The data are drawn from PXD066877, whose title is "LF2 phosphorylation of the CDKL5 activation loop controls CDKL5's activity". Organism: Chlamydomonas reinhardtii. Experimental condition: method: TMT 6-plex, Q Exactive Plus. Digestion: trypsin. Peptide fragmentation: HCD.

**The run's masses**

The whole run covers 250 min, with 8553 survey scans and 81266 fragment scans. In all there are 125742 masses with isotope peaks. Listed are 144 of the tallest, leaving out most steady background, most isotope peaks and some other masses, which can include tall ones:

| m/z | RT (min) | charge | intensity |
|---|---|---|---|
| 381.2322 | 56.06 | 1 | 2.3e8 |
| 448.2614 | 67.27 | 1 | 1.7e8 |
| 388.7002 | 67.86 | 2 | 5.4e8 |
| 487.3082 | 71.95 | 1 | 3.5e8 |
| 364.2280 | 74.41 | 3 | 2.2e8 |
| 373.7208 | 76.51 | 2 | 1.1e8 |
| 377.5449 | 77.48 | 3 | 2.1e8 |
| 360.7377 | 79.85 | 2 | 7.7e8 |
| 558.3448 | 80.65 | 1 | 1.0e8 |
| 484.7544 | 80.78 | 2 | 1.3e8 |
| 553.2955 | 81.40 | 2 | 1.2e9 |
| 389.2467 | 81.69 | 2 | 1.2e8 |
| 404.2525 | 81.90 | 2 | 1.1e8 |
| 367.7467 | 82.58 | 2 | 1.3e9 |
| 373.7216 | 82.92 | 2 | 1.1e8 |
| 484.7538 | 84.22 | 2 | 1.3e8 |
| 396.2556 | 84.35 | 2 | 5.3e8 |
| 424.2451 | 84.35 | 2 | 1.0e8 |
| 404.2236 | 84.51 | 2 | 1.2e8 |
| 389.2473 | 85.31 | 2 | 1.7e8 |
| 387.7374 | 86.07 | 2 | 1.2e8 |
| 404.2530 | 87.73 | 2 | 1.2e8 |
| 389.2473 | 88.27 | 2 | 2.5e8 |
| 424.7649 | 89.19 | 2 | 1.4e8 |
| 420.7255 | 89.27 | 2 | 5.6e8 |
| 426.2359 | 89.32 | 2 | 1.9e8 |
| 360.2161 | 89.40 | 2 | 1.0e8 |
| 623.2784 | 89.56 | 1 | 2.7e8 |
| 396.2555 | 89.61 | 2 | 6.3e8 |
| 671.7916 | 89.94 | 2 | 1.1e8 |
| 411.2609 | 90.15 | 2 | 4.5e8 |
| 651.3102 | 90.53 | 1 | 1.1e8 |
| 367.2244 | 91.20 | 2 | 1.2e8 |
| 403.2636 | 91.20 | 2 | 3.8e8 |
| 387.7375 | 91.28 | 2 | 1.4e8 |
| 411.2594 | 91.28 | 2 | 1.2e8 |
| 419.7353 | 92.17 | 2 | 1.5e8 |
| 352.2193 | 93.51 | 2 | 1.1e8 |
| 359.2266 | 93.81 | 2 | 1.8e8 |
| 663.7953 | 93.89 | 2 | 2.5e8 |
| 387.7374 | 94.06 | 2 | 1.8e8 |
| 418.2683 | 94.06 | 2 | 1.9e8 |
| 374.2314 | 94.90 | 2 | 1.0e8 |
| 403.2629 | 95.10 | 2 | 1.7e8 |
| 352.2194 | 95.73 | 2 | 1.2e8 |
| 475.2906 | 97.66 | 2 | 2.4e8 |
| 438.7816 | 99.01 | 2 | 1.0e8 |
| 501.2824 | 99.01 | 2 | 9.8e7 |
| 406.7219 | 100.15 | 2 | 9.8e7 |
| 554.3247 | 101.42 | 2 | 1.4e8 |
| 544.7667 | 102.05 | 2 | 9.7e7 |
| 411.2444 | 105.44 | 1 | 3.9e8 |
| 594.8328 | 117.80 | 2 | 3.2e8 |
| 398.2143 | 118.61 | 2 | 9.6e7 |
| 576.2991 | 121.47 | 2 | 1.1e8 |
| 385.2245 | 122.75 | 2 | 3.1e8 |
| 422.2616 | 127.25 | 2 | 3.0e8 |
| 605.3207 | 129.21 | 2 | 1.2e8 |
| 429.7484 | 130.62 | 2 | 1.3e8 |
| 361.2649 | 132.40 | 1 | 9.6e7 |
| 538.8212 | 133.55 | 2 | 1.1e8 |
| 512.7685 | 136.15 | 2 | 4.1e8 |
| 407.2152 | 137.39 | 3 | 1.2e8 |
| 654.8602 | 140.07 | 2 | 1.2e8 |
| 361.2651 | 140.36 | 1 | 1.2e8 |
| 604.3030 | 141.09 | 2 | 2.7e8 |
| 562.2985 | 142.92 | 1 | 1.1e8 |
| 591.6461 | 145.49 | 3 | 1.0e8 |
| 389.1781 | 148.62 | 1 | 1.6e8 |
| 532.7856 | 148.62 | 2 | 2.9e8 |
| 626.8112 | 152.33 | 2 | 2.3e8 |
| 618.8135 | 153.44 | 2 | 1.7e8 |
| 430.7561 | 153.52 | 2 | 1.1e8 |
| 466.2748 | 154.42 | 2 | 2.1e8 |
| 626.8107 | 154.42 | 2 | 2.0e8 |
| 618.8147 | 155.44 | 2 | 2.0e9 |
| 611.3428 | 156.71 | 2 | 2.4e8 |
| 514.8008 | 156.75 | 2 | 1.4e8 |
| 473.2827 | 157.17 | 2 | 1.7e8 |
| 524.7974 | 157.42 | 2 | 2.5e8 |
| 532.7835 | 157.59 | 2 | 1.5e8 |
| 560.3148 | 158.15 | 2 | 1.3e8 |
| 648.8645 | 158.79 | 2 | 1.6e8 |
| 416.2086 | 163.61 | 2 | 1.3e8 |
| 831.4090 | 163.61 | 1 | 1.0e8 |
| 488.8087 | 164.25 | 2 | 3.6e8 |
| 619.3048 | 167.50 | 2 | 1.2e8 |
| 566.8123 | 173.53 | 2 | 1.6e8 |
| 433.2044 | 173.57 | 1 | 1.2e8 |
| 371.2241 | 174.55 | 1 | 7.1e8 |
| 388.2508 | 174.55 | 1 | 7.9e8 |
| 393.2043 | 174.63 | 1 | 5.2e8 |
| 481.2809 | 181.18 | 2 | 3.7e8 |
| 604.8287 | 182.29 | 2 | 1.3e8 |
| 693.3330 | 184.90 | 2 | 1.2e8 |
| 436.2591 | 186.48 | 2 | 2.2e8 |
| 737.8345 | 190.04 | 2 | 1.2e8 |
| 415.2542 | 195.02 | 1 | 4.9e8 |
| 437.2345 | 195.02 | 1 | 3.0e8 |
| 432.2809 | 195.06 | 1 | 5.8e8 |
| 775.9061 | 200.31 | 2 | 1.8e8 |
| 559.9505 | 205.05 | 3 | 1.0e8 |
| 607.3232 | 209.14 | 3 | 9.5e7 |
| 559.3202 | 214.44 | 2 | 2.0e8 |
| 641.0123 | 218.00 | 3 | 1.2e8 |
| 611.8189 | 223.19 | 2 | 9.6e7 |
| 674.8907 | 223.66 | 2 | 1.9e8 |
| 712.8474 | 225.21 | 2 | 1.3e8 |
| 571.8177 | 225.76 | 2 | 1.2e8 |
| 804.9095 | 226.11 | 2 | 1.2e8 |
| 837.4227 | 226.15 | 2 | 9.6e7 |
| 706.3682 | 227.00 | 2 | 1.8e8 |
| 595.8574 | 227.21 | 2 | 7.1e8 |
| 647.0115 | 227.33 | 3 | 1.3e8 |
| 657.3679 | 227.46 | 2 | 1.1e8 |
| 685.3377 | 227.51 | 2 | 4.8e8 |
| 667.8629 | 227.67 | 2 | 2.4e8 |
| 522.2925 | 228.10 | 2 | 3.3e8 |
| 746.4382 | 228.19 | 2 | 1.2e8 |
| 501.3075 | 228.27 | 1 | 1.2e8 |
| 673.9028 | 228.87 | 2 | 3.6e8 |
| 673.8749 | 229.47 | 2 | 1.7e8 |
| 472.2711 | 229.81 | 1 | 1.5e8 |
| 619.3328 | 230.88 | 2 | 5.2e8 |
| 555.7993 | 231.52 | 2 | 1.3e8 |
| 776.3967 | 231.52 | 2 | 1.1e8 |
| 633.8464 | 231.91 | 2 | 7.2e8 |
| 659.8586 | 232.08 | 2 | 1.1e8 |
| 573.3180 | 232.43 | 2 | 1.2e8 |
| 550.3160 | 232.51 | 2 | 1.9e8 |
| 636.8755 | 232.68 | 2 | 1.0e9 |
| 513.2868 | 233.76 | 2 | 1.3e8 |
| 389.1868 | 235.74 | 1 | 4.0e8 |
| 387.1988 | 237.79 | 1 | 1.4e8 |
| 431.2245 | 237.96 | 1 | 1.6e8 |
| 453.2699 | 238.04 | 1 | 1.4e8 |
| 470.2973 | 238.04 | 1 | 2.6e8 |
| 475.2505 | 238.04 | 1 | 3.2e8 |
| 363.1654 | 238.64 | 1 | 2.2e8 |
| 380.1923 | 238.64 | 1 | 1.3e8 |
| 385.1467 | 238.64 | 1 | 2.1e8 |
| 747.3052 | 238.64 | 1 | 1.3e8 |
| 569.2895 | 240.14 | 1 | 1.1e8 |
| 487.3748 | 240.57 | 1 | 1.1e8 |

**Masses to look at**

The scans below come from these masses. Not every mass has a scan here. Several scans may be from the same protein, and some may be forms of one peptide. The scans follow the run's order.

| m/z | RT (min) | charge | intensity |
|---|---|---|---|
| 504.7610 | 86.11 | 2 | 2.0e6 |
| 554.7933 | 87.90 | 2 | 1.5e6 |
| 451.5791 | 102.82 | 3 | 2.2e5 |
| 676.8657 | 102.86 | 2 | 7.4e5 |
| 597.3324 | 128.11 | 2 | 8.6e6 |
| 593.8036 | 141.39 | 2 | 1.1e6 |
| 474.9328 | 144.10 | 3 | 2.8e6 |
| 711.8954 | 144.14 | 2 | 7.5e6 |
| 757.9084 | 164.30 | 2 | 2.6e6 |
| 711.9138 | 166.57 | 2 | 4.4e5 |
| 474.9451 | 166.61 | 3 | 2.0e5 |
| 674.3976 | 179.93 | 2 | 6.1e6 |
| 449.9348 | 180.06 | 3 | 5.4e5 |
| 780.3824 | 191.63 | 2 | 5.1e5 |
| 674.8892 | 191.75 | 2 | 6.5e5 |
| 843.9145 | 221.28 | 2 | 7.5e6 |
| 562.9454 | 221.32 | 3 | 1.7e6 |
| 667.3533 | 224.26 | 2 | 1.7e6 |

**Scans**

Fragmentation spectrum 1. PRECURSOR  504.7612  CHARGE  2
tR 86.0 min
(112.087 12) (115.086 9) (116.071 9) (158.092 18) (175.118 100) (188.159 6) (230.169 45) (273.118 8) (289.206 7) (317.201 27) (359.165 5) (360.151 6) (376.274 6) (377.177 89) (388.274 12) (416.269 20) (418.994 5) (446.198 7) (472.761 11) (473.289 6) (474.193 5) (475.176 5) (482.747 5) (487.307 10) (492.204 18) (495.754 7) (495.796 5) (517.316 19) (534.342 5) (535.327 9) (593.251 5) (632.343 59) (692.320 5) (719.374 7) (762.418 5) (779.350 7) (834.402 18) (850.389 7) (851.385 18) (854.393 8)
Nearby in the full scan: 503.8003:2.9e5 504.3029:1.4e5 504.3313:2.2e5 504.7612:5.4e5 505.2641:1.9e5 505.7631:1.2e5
Top candidate: [TMT6plex]-SVTDSDR (confident, 99%)
Source protein: Uncharacterized protein (CHLRE_10g450450v5, A0A2K3DB52)
Fragment annotation: immonium R-NH3 at 112.087, y1-NH3 at 158.092, y1 at 175.118, intact tag at 230.169, y2-NH3 at 273.118, a1 at 289.206, b1 at 317.201, y3-H2O at 359.165, y3-NH3 at 360.151, y3 at 377.177, a2 at 388.274, b2 at 416.269, y4-H2O at 474.193, y4-NH3 at 475.176, y4 at 492.204, precursor-H2O^2+ at 495.754, b3 at 517.316, y5 at 593.251, b4 at 632.343, y6 at 692.320, b5 at 719.374, b6 at 834.402

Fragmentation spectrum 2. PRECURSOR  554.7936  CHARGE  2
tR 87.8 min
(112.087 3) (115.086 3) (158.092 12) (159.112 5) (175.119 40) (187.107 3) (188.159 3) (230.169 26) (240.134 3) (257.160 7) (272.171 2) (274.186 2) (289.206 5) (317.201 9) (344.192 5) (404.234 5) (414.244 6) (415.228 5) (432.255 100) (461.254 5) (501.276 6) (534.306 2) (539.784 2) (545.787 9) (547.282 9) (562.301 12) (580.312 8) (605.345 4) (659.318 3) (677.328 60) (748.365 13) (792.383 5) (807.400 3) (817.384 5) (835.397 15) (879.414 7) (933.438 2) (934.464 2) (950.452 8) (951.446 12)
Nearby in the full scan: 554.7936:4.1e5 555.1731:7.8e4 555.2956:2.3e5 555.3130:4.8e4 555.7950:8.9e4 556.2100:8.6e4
Top candidate: [TMT6plex]-SSGTN[Deamidated]ASVR (confident, 99%)
Source protein: Uncharacterized protein (CHLRE_10g450450v5, A0A2K3DB52)
Fragment annotation: immonium R-NH3 at 112.087, y1-NH3 at 158.092, int SV-CO at 159.112, y1 at 175.119, int SV at 187.107, intact tag at 230.169, y2-NH3 at 257.160, y2 at 274.186, a1 at 289.206, b1 at 317.201, y3-NH3 at 344.192, b2 at 404.234, y4-H2O at 414.244, y4-NH3 at 415.228, y4 at 432.255, b3 at 461.254, a4 at 534.306, precursor-H2O^2+ at 545.787, y5 at 547.282, b4 at 562.301, b5-H2O at 659.318, b5 at 677.328, b6 at 748.365, y8 at 792.383, a7 at 807.400, b7-H2O at 817.384, b7 at 835.397, b8 at 934.464

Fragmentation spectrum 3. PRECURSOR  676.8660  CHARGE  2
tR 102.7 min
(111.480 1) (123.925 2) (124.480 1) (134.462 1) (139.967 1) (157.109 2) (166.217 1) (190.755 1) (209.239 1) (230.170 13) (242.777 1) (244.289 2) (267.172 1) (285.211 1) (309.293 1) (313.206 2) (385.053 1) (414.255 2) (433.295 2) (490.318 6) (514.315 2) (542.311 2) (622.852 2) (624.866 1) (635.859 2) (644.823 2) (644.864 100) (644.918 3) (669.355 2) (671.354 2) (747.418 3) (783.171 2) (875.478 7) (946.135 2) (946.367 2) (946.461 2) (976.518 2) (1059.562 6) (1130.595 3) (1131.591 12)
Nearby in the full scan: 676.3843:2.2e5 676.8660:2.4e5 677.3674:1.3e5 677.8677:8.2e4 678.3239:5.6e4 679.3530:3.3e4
Top candidate: [TMT6plex]-M[Oxidation]TQEQGGK[TMT6plex] (fairly confident, 90%)
Source protein: Uncharacterized protein (CHLRE_10g450450v5, A0A2K3DB52)
Fragment annotation: intact tag at 230.170, b2-CH4SO at 414.255, y2 at 433.295, y3 at 490.318, b3-CH4SO at 542.311, precursor-CH4SO^2+ at 644.864, b4-CH4SO at 671.354, y5 at 747.418, y6 at 875.478, y7 at 976.518

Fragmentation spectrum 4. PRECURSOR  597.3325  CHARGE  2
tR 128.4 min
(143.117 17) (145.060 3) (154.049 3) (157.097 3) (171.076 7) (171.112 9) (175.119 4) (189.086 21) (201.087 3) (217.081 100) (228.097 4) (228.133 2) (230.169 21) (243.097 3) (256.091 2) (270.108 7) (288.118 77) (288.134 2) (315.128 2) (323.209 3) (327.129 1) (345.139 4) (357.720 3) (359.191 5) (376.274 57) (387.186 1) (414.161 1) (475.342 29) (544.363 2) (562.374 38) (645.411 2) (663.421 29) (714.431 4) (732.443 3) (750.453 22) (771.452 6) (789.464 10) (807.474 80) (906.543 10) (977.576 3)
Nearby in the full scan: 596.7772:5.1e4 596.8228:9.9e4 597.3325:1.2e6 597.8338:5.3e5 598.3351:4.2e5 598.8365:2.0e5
Top candidate: SEAVGSTSVK[TMT6plex] (confident, 99%)
Source protein: Uncharacterized protein (CHLRE_10g450450v5, A0A2K3DB52)
Fragment annotation: int AV-CO at 143.117, int GS at 145.060, int VG at 157.097, int AV at 171.112, a2 at 189.086, int EA at 201.087, b2 at 217.081, int AVG at 228.133, intact tag at 230.169, b3-H2O at 270.108, b3 at 288.118, a4 at 359.191, y1 at 376.274, b4 at 387.186, y2 at 475.342, y3-H2O at 544.363, y3 at 562.374, y4-H2O at 645.411, y4 at 663.421, y5-H2O at 732.443, y5 at 750.453, y6-H2O at 789.464, y6 at 807.474, y7 at 906.543, y8 at 977.576

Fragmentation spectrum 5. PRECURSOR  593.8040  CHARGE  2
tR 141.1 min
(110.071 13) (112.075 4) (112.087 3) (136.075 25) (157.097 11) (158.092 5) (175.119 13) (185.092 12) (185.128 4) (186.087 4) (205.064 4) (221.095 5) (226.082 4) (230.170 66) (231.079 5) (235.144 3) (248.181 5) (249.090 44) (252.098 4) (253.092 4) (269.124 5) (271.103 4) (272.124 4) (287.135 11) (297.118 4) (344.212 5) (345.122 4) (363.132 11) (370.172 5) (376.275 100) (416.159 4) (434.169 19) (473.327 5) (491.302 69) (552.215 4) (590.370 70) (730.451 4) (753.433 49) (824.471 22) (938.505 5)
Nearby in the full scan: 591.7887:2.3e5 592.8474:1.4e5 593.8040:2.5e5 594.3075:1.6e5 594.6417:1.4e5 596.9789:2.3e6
Top candidate: M[Oxidation]TNAYVDK[TMT6plex] (confident, 99%)
Source protein: Uncharacterized protein (CHLRE_10g450450v5, A0A2K3DB52)
Fragment annotation: immonium Y at 136.075, int NA-CO at 158.092, b2-CH4SO at 185.092, int NA at 186.087, a2 at 221.095, intact tag at 230.170, b2-H2O at 231.079, b2 at 249.090, int TNA-H2O at 269.124, int TNA at 287.135, b3-H2O at 345.122, b3 at 363.132, b4-CH4SO at 370.172, y1 at 376.275, b4-H2O at 416.159, b4 at 434.169, y2 at 491.302, y3 at 590.370, y4 at 753.433, y5 at 824.471, y6 at 938.505

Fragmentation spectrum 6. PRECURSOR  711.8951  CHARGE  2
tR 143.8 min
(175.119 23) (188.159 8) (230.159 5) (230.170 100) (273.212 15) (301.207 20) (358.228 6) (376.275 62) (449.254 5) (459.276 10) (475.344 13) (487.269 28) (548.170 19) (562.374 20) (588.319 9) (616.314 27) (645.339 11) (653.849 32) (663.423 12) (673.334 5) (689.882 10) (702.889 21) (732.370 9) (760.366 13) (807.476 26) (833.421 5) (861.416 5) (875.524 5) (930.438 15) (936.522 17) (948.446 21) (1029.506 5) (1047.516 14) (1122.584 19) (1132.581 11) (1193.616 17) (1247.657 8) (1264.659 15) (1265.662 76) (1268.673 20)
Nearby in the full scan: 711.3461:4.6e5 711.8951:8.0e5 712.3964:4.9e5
Top candidate: [TMT6plex]-AGEEGSTSVK[TMT6plex] (confident, 99%)
Source protein: Uncharacterized protein (CHLRE_10g450450v5, A0A2K3DB52)
Fragment annotation: intact tag at 230.170, a1 at 273.212, b1 at 301.207, b2 at 358.228, y1 at 376.275, a3 at 459.276, y2 at 475.344, b3 at 487.269, y3 at 562.374, a4 at 588.319, b4 at 616.314, a5 at 645.339, y4 at 663.423, b5 at 673.334, precursor-H2O^2+ at 702.889, a6 at 732.370, b6 at 760.366, y6 at 807.476, a7 at 833.421, b7 at 861.416, b8-H2O at 930.438, y7 at 936.522, b8 at 948.446, b9-H2O at 1029.506, b9 at 1047.516, y9 at 1122.584

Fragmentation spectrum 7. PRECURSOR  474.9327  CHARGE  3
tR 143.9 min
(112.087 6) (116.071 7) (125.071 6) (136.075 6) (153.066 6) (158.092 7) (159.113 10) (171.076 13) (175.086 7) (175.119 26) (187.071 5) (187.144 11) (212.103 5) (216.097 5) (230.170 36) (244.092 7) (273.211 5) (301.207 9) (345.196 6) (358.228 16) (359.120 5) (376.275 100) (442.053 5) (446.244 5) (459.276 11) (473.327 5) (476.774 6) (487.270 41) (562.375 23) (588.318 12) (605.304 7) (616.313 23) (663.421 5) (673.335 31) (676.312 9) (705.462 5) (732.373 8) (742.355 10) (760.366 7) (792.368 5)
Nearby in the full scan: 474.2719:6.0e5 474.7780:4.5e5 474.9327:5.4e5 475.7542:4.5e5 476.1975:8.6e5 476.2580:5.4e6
Same neutral mass as scan 6, at another charge and at about the same time. The peaks in common include that scan's b2, b3, b4, b5, b6, y1, y3 and y4.
Top candidate: [TMT6plex]-AGEEGSTSVK[TMT6plex] (confident, 99%)
Source protein: Uncharacterized protein (CHLRE_10g450450v5, A0A2K3DB52)
Fragment annotation: int GE at 187.071, intact tag at 230.170, a1 at 273.211, b1 at 301.207, b2 at 358.228, y1 at 376.275, a3 at 459.276, b3 at 487.270, y3 at 562.375, a4 at 588.318, b4 at 616.313, y4 at 663.421, b5 at 673.335, a6 at 732.373, b6-H2O at 742.355, b6 at 760.366

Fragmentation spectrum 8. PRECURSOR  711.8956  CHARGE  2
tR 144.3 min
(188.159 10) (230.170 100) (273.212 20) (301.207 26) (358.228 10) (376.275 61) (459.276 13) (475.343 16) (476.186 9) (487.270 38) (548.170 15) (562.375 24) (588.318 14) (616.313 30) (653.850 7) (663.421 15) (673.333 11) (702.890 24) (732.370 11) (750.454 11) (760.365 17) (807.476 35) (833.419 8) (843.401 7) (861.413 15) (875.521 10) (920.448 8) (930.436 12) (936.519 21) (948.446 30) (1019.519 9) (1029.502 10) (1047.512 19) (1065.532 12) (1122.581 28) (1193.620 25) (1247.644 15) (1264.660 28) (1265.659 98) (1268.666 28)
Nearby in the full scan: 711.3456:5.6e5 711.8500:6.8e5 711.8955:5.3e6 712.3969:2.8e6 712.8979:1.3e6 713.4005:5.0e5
The same neutral mass as scan 7, at another charge and at about the same time. Shared peaks include scan 7's b2, b3, b4, b5, b6, y1, y3 and y4.
Top candidate: [TMT6plex]-AGEEGSTSVK[TMT6plex] (confident, 99%)
Source protein: Uncharacterized protein (CHLRE_10g450450v5, A0A2K3DB52)
Fragment annotation: intact tag at 230.170, a1 at 273.212, b1 at 301.207, b2 at 358.228, y1 at 376.275, a3 at 459.276, y2 at 475.343, b3 at 487.270, y3 at 562.375, a4 at 588.318, b4 at 616.313, y4 at 663.421, b5 at 673.333, precursor-H2O^2+ at 702.890, a6 at 732.370, y5 at 750.454, b6 at 760.365, y6 at 807.476, a7 at 833.419, b7-H2O at 843.401, b7 at 861.413, a8 at 920.448, b8-H2O at 930.436, y7 at 936.519, b8 at 948.446, a9 at 1019.519, b9-H2O at 1029.502, b9 at 1047.512, y9 at 1122.581

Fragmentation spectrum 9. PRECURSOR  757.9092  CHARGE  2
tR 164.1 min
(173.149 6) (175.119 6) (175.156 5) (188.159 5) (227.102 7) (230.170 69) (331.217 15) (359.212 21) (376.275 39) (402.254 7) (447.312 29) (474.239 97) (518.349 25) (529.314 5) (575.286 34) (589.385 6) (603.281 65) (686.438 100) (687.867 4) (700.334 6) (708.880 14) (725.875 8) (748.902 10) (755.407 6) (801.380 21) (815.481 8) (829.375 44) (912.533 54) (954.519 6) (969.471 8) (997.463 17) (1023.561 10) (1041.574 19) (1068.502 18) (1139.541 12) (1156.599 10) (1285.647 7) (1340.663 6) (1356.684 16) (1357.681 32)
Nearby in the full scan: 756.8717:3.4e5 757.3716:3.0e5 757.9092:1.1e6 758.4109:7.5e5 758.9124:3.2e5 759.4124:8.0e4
Top candidate: [TMT6plex]-EDEPEPAAAK[TMT6plex] (confident, 99%)
Source protein: Uncharacterized protein (CHLRE_10g450450v5, A0A2K3DB52)
Fragment annotation: int EP at 227.102, intact tag at 230.170, a1 at 331.217, b1 at 359.212, y1 at 376.275, y2 at 447.312, b2 at 474.239, y3 at 518.349, a3 at 575.286, y4 at 589.385, b3 at 603.281, y5 at 686.438, b4 at 700.334, precursor-H2O^2+ at 748.902, a5 at 801.380, y6 at 815.481, b5 at 829.375, y7 at 912.533, a7 at 969.471, b7 at 997.463, y8-H2O at 1023.561, y8 at 1041.574, b8 at 1068.502, b9 at 1139.541, y9 at 1156.599

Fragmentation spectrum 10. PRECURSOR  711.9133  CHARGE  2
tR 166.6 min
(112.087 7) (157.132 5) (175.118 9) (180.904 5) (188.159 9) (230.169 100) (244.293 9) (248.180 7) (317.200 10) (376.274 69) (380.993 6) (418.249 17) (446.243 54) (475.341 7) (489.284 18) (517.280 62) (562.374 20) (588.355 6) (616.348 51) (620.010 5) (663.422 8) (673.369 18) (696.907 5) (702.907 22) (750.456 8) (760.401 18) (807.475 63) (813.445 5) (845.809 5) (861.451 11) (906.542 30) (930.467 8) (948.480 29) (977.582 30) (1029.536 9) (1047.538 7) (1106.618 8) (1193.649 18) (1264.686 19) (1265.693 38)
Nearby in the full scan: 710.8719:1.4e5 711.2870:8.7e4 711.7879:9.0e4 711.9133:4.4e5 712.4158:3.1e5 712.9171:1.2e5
Compared with scan 4, the neutral mass is about 229.16 Da heavier. Shared peaks include scan 4's y1, y2, y3, y4, y5, y6, y7 and y8. Shifted by that mass: scan 4's b2 to 446.243, b3 to 517.280, b4 to 616.348.
Top candidate: [TMT6plex]-SEAVGSTSVK[TMT6plex] (confident, 99%)
Source protein: Uncharacterized protein (CHLRE_10g450450v5, A0A2K3DB52)
Fragment annotation: intact tag at 230.169, b1 at 317.200, y1 at 376.274, a2 at 418.249, b2 at 446.243, y2 at 475.341, a3 at 489.284, b3 at 517.280, y3 at 562.374, a4 at 588.355, b4 at 616.348, y4 at 663.422, b5 at 673.369, precursor-H2O^2+ at 702.907, y5 at 750.456, b6 at 760.401, y6 at 807.475, b7 at 861.451, y7 at 906.542, b8-H2O at 930.467, b8 at 948.480, y8 at 977.582, b9-H2O at 1029.536, b9 at 1047.538, y9 at 1106.618

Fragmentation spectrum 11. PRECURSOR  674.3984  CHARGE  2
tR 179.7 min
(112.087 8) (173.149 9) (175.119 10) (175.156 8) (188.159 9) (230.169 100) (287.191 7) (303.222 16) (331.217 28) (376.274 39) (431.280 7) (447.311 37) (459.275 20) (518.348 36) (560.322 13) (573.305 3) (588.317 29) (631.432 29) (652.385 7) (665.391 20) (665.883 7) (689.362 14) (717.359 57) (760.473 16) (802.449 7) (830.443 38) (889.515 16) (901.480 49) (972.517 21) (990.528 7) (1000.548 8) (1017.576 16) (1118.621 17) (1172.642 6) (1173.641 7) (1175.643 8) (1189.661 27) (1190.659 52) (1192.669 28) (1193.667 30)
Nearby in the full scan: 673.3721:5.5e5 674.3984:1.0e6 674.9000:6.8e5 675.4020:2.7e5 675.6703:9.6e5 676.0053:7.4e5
Top candidate: [TMT6plex]-TQEELAAK[TMT6plex] (confident, 99%)
Source protein: Uncharacterized protein (CHLRE_10g450450v5, A0A2K3DB52)
Fragment annotation: intact tag at 230.169, a1 at 303.222, b1 at 331.217, y1 at 376.274, a2 at 431.280, y2 at 447.311, b2 at 459.275, y3 at 518.348, a3 at 560.322, b3 at 588.317, y4 at 631.432, precursor-H2O^2+ at 665.391, precursor-NH3^2+ at 665.883, a4 at 689.362, b4 at 717.359, y5 at 760.473, a5 at 802.449, b5 at 830.443, y6 at 889.515, b6 at 901.480, b7 at 972.517, y7-NH3 at 1000.548, y7 at 1017.576

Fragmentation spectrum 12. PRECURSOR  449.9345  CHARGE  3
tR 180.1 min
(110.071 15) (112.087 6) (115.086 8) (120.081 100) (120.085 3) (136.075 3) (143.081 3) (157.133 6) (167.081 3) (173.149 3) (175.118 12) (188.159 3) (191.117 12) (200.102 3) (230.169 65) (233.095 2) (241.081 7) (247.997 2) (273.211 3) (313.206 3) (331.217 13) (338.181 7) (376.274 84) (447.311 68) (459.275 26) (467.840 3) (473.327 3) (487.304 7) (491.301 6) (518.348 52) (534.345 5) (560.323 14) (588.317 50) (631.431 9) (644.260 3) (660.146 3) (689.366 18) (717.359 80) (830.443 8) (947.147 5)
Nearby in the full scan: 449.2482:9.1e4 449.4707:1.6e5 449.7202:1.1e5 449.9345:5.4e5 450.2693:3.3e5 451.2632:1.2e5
Same neutral mass as scan 11, at another charge and at about the same time. Recurring here: scan 11's b2, b3, b4, b5, y1, y2, y3 and y4.
Top candidate: [TMT6plex]-TQEELAAK[TMT6plex] (confident, 99%)
Source protein: Uncharacterized protein (CHLRE_10g450450v5, A0A2K3DB52)
Fragment annotation: int AA-CO at 115.086, int AA at 143.081, intact tag at 230.169, b1 at 331.217, y1 at 376.274, y2 at 447.311, b2 at 459.275, y3 at 518.348, a3 at 560.323, b3 at 588.317, y4 at 631.431, a4 at 689.366, b4 at 717.359, b5 at 830.443

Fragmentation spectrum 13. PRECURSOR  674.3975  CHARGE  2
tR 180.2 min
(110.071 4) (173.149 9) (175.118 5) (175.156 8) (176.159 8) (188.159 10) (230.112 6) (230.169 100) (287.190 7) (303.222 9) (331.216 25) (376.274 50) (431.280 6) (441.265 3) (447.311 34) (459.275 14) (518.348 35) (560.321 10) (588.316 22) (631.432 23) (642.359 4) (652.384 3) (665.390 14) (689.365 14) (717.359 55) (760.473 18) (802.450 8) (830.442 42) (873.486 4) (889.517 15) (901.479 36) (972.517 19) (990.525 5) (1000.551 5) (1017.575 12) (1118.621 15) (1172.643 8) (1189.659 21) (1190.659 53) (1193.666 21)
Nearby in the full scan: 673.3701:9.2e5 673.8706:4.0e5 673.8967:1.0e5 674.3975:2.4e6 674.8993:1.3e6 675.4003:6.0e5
Same neutral mass as scan 12, at another charge and at about the same time. Recurring here: scan 12's b2, b3, b4, b5, y1, y2, y3 and y4.
Top candidate: [TMT6plex]-TQEELAAK[TMT6plex] (confident, 99%)
Source protein: Uncharacterized protein (CHLRE_10g450450v5, A0A2K3DB52)
Fragment annotation: intact tag at 230.169, a1 at 303.222, b1 at 331.216, y1 at 376.274, a2 at 431.280, b2-H2O at 441.265, y2 at 447.311, b2 at 459.275, y3 at 518.348, a3 at 560.321, b3 at 588.316, y4 at 631.432, precursor-H2O^2+ at 665.390, a4 at 689.365, b4 at 717.359, y5 at 760.473, a5 at 802.450, b5 at 830.442, a6 at 873.486, y6 at 889.517, b6 at 901.479, b7 at 972.517, y7-NH3 at 1000.551, y7 at 1017.575

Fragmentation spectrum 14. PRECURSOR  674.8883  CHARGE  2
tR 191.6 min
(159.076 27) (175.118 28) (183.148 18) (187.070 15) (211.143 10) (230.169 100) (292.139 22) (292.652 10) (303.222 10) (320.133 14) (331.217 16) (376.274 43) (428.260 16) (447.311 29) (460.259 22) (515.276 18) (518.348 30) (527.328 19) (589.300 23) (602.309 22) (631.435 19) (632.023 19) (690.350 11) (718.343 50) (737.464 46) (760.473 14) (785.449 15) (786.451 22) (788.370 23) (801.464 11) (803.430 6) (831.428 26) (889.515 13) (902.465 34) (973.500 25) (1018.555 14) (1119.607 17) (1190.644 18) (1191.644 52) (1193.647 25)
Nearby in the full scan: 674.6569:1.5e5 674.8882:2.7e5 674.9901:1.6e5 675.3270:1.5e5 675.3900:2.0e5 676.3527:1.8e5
Against scan 11, this peptide measures about 0.98 Da heavier. Recurring here: that scan's b1, y1, y2, y3, y4, y5 and y6. Moved by the same mass: that scan's b2 to 460.259, b3 to 589.300, b4 to 718.343, b5 to 831.428, b6 to 902.465.
Top candidate: [TMT6plex]-TQ[Deamidated]EELAAK[TMT6plex] (confident, 99%)
Source protein: Uncharacterized protein (CHLRE_10g450450v5, A0A2K3DB52)
Fragment annotation: intact tag at 230.169, a1 at 303.222, b1 at 331.217, y1 at 376.274, y2 at 447.311, b2 at 460.259, y3 at 518.348, b3 at 589.300, y4 at 631.435, a4 at 690.350, b4 at 718.343, y5 at 760.473, a5 at 803.430, b5 at 831.428, y6 at 889.515, b6 at 902.465, b7 at 973.500, y7 at 1018.555

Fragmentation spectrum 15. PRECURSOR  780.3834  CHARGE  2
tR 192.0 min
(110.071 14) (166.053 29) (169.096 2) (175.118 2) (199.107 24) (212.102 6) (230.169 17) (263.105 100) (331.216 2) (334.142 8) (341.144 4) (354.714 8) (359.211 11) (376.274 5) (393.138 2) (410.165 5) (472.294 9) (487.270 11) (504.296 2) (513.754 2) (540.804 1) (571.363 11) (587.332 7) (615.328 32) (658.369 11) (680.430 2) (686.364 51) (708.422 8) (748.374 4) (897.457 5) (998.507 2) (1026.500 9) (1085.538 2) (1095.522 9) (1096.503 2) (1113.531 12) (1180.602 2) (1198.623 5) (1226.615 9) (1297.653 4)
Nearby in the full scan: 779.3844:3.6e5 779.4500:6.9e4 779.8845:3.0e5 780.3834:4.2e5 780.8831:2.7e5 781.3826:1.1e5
Top candidate: [TMT6plex]-EQQAPNESLAPM[Oxidation] (fairly confident, 95%)
Source protein: Uncharacterized protein (CHLRE_10g450450v5, A0A2K3DB52)
Fragment annotation: y1 at 166.053, int AP at 169.096, y2-CH4SO at 199.107, int PN at 212.102, intact tag at 230.169, y2 at 263.105, a1 at 331.216, y3 at 334.142, int PNE at 341.144, b1 at 359.211, b2 at 487.270, a3 at 587.332, b3 at 615.328, a4 at 658.369, b4 at 686.364, b6 at 897.457, a7 at 998.507, b7 at 1026.500, a8 at 1085.538, b8-H2O at 1095.522, b8-NH3 at 1096.503, b8 at 1113.531, a9 at 1198.623, b9 at 1226.615, b10 at 1297.653

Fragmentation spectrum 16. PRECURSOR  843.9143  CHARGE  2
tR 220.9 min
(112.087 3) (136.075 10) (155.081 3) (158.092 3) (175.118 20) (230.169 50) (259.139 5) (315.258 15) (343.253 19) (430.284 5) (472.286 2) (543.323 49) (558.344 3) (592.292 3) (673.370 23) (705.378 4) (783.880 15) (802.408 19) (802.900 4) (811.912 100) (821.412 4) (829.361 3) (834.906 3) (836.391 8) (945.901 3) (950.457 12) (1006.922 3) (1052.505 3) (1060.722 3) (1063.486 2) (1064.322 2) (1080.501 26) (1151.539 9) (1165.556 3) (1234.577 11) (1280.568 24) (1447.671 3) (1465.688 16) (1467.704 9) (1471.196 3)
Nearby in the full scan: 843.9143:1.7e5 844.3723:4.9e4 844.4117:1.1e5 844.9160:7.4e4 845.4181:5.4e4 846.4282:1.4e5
Top candidate: [TMT6plex]-ISQDEYDAM[Oxidation]ITR (confident, 99%)
Source protein: Uncharacterized protein (CHLRE_10g450450v5, A0A2K3DB52)
Fragment annotation: immonium R-NH3 at 112.087, immonium Y at 136.075, y1-NH3 at 158.092, y1 at 175.118, intact tag at 230.169, y2-NH3 at 259.139, a1 at 315.258, b1 at 343.253, b2 at 430.284, y4-CH4SO at 472.286, y5-CH4SO at 543.323, b3 at 558.344, b4 at 673.370, b5 at 802.408, precursor-CH4SO^2+ at 811.912, y7-CH4SO at 821.412, precursor-H2O^2+ at 834.906, y8-CH4SO at 950.457, a7 at 1052.505, b7 at 1080.501, b8 at 1151.539, b9-CH4SO at 1234.577, b9-H2O at 1280.568

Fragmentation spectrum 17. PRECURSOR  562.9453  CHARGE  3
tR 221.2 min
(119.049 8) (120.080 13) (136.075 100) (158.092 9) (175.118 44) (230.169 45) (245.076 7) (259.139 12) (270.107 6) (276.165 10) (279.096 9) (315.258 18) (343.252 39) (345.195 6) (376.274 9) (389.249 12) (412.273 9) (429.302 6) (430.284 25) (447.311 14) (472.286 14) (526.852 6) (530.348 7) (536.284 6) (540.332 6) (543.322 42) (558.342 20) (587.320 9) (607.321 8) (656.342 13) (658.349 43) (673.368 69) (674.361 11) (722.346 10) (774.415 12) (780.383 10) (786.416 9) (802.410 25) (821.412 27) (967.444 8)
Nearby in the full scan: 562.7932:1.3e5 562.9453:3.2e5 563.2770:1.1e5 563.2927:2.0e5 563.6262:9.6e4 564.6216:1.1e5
The same neutral mass as scan 16, in a different charge state and at about the same time. Shared peaks include scan 16's b1, b2, b3, b4, b5 and y1.
Top candidate: [TMT6plex]-ISQDEYDAM[Oxidation]ITR (confident, 99%)
Source protein: Uncharacterized protein (CHLRE_10g450450v5, A0A2K3DB52)
Fragment annotation: immonium Y at 136.075, y1-NH3 at 158.092, y1 at 175.118, intact tag at 230.169, int DE at 245.076, y2-NH3 at 259.139, y2 at 276.165, int YD at 279.096, a1 at 315.258, b1 at 343.252, y3 at 389.249, b2-H2O at 412.273, b2 at 430.284, y4-CH4SO at 472.286, a3 at 530.348, y4 at 536.284, b3-H2O at 540.332, y5-CH4SO at 543.322, b3 at 558.342, y5 at 607.321, b4-NH3 at 656.342, y6-CH4SO at 658.349, b4 at 673.368, y6 at 722.346, a5 at 774.415, b5 at 802.410, y7-CH4SO at 821.412

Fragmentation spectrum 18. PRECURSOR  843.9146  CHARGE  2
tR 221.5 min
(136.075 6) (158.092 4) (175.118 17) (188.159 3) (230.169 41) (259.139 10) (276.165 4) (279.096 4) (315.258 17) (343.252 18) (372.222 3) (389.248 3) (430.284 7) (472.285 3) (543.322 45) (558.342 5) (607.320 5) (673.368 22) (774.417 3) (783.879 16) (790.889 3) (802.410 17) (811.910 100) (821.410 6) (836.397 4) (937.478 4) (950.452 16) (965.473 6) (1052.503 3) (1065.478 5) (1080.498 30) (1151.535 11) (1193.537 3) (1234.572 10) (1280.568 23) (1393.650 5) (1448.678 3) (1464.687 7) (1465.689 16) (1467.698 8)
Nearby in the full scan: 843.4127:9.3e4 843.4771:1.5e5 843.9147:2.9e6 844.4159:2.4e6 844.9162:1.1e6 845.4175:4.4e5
The same neutral mass as scan 17, at another charge and at about the same time. Recurring here: scan 17's b2, b3, b4, b5, y1, y2, y3 and y5.
Top candidate: [TMT6plex]-ISQDEYDAM[Oxidation]ITR (confident, 99%)
Source protein: Uncharacterized protein (CHLRE_10g450450v5, A0A2K3DB52)
Fragment annotation: immonium Y at 136.075, y1-NH3 at 158.092, y1 at 175.118, intact tag at 230.169, y2-NH3 at 259.139, y2 at 276.165, int YD at 279.096, a1 at 315.258, b1 at 343.252, y3-NH3 at 372.222, y3 at 389.248, b2 at 430.284, y4-CH4SO at 472.285, y5-CH4SO at 543.322, b3 at 558.342, y5 at 607.320, b4 at 673.368, a5 at 774.417, b5 at 802.410, precursor-CH4SO^2+ at 811.910, y7-CH4SO at 821.410, a6 at 937.478, y8-CH4SO at 950.452, b6 at 965.473, a7 at 1052.503, y9-CH4SO at 1065.478, b7 at 1080.498, b8 at 1151.535, y10-CH4SO at 1193.537, b9-CH4SO at 1234.572, b9-H2O at 1280.568, b10-H2O at 1393.650

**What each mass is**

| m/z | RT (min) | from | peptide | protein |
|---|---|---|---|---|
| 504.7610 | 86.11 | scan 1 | [TMT6plex]-SVTDSDR | Uncharacterized protein (A0A2K3DB52) |
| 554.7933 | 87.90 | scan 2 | [TMT6plex]-SSGTN[Deamidated]ASVR | Uncharacterized protein (A0A2K3DB52) |
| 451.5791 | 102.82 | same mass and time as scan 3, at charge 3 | [TMT6plex]-M[Oxidation]TQEQGGK[TMT6plex] | Uncharacterized protein (A0A2K3DB52) |
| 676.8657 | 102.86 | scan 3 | [TMT6plex]-M[Oxidation]TQEQGGK[TMT6plex] | Uncharacterized protein (A0A2K3DB52) |
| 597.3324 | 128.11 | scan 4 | SEAVGSTSVK[TMT6plex] | Uncharacterized protein (A0A2K3DB52) |
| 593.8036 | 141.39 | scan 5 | M[Oxidation]TNAYVDK[TMT6plex] | Uncharacterized protein (A0A2K3DB52) |
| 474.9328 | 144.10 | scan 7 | [TMT6plex]-AGEEGSTSVK[TMT6plex] | Uncharacterized protein (A0A2K3DB52) |
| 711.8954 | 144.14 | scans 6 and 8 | [TMT6plex]-AGEEGSTSVK[TMT6plex] | Uncharacterized protein (A0A2K3DB52) |
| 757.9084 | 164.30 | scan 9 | [TMT6plex]-EDEPEPAAAK[TMT6plex] | Uncharacterized protein (A0A2K3DB52) |
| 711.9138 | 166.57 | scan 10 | [TMT6plex]-SEAVGSTSVK[TMT6plex] | Uncharacterized protein (A0A2K3DB52) |
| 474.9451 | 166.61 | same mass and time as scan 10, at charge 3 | [TMT6plex]-SEAVGSTSVK[TMT6plex] | Uncharacterized protein (A0A2K3DB52) |
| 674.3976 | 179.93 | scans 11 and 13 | [TMT6plex]-TQEELAAK[TMT6plex] | Uncharacterized protein (A0A2K3DB52) |
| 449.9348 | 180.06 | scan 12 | [TMT6plex]-TQEELAAK[TMT6plex] | Uncharacterized protein (A0A2K3DB52) |
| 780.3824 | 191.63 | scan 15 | [TMT6plex]-EQQAPNESLAPM[Oxidation] | Uncharacterized protein (A0A2K3DB52) |
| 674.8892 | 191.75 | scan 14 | [TMT6plex]-TQ[Deamidated]EELAAK[TMT6plex] | Uncharacterized protein (A0A2K3DB52) |
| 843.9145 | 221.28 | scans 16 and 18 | [TMT6plex]-ISQDEYDAM[Oxidation]ITR | Uncharacterized protein (A0A2K3DB52) |
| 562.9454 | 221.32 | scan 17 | [TMT6plex]-ISQDEYDAM[Oxidation]ITR | Uncharacterized protein (A0A2K3DB52) |
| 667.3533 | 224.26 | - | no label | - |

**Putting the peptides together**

- Scans 1, 2, 3, 4, 5, 6, 7, 8, 9, 10, 11, 12, 13, 14, 15, 16, 17 and 18: 10 peptides of Uncharacterized protein (CHLRE_10g450450v5, A0A2K3DB52). These scans cover residues 139-148, 200-209, 213-222, 336-344, 354-365, 406-421, 436-447, 455-461 and 506-513 of its 524 residues.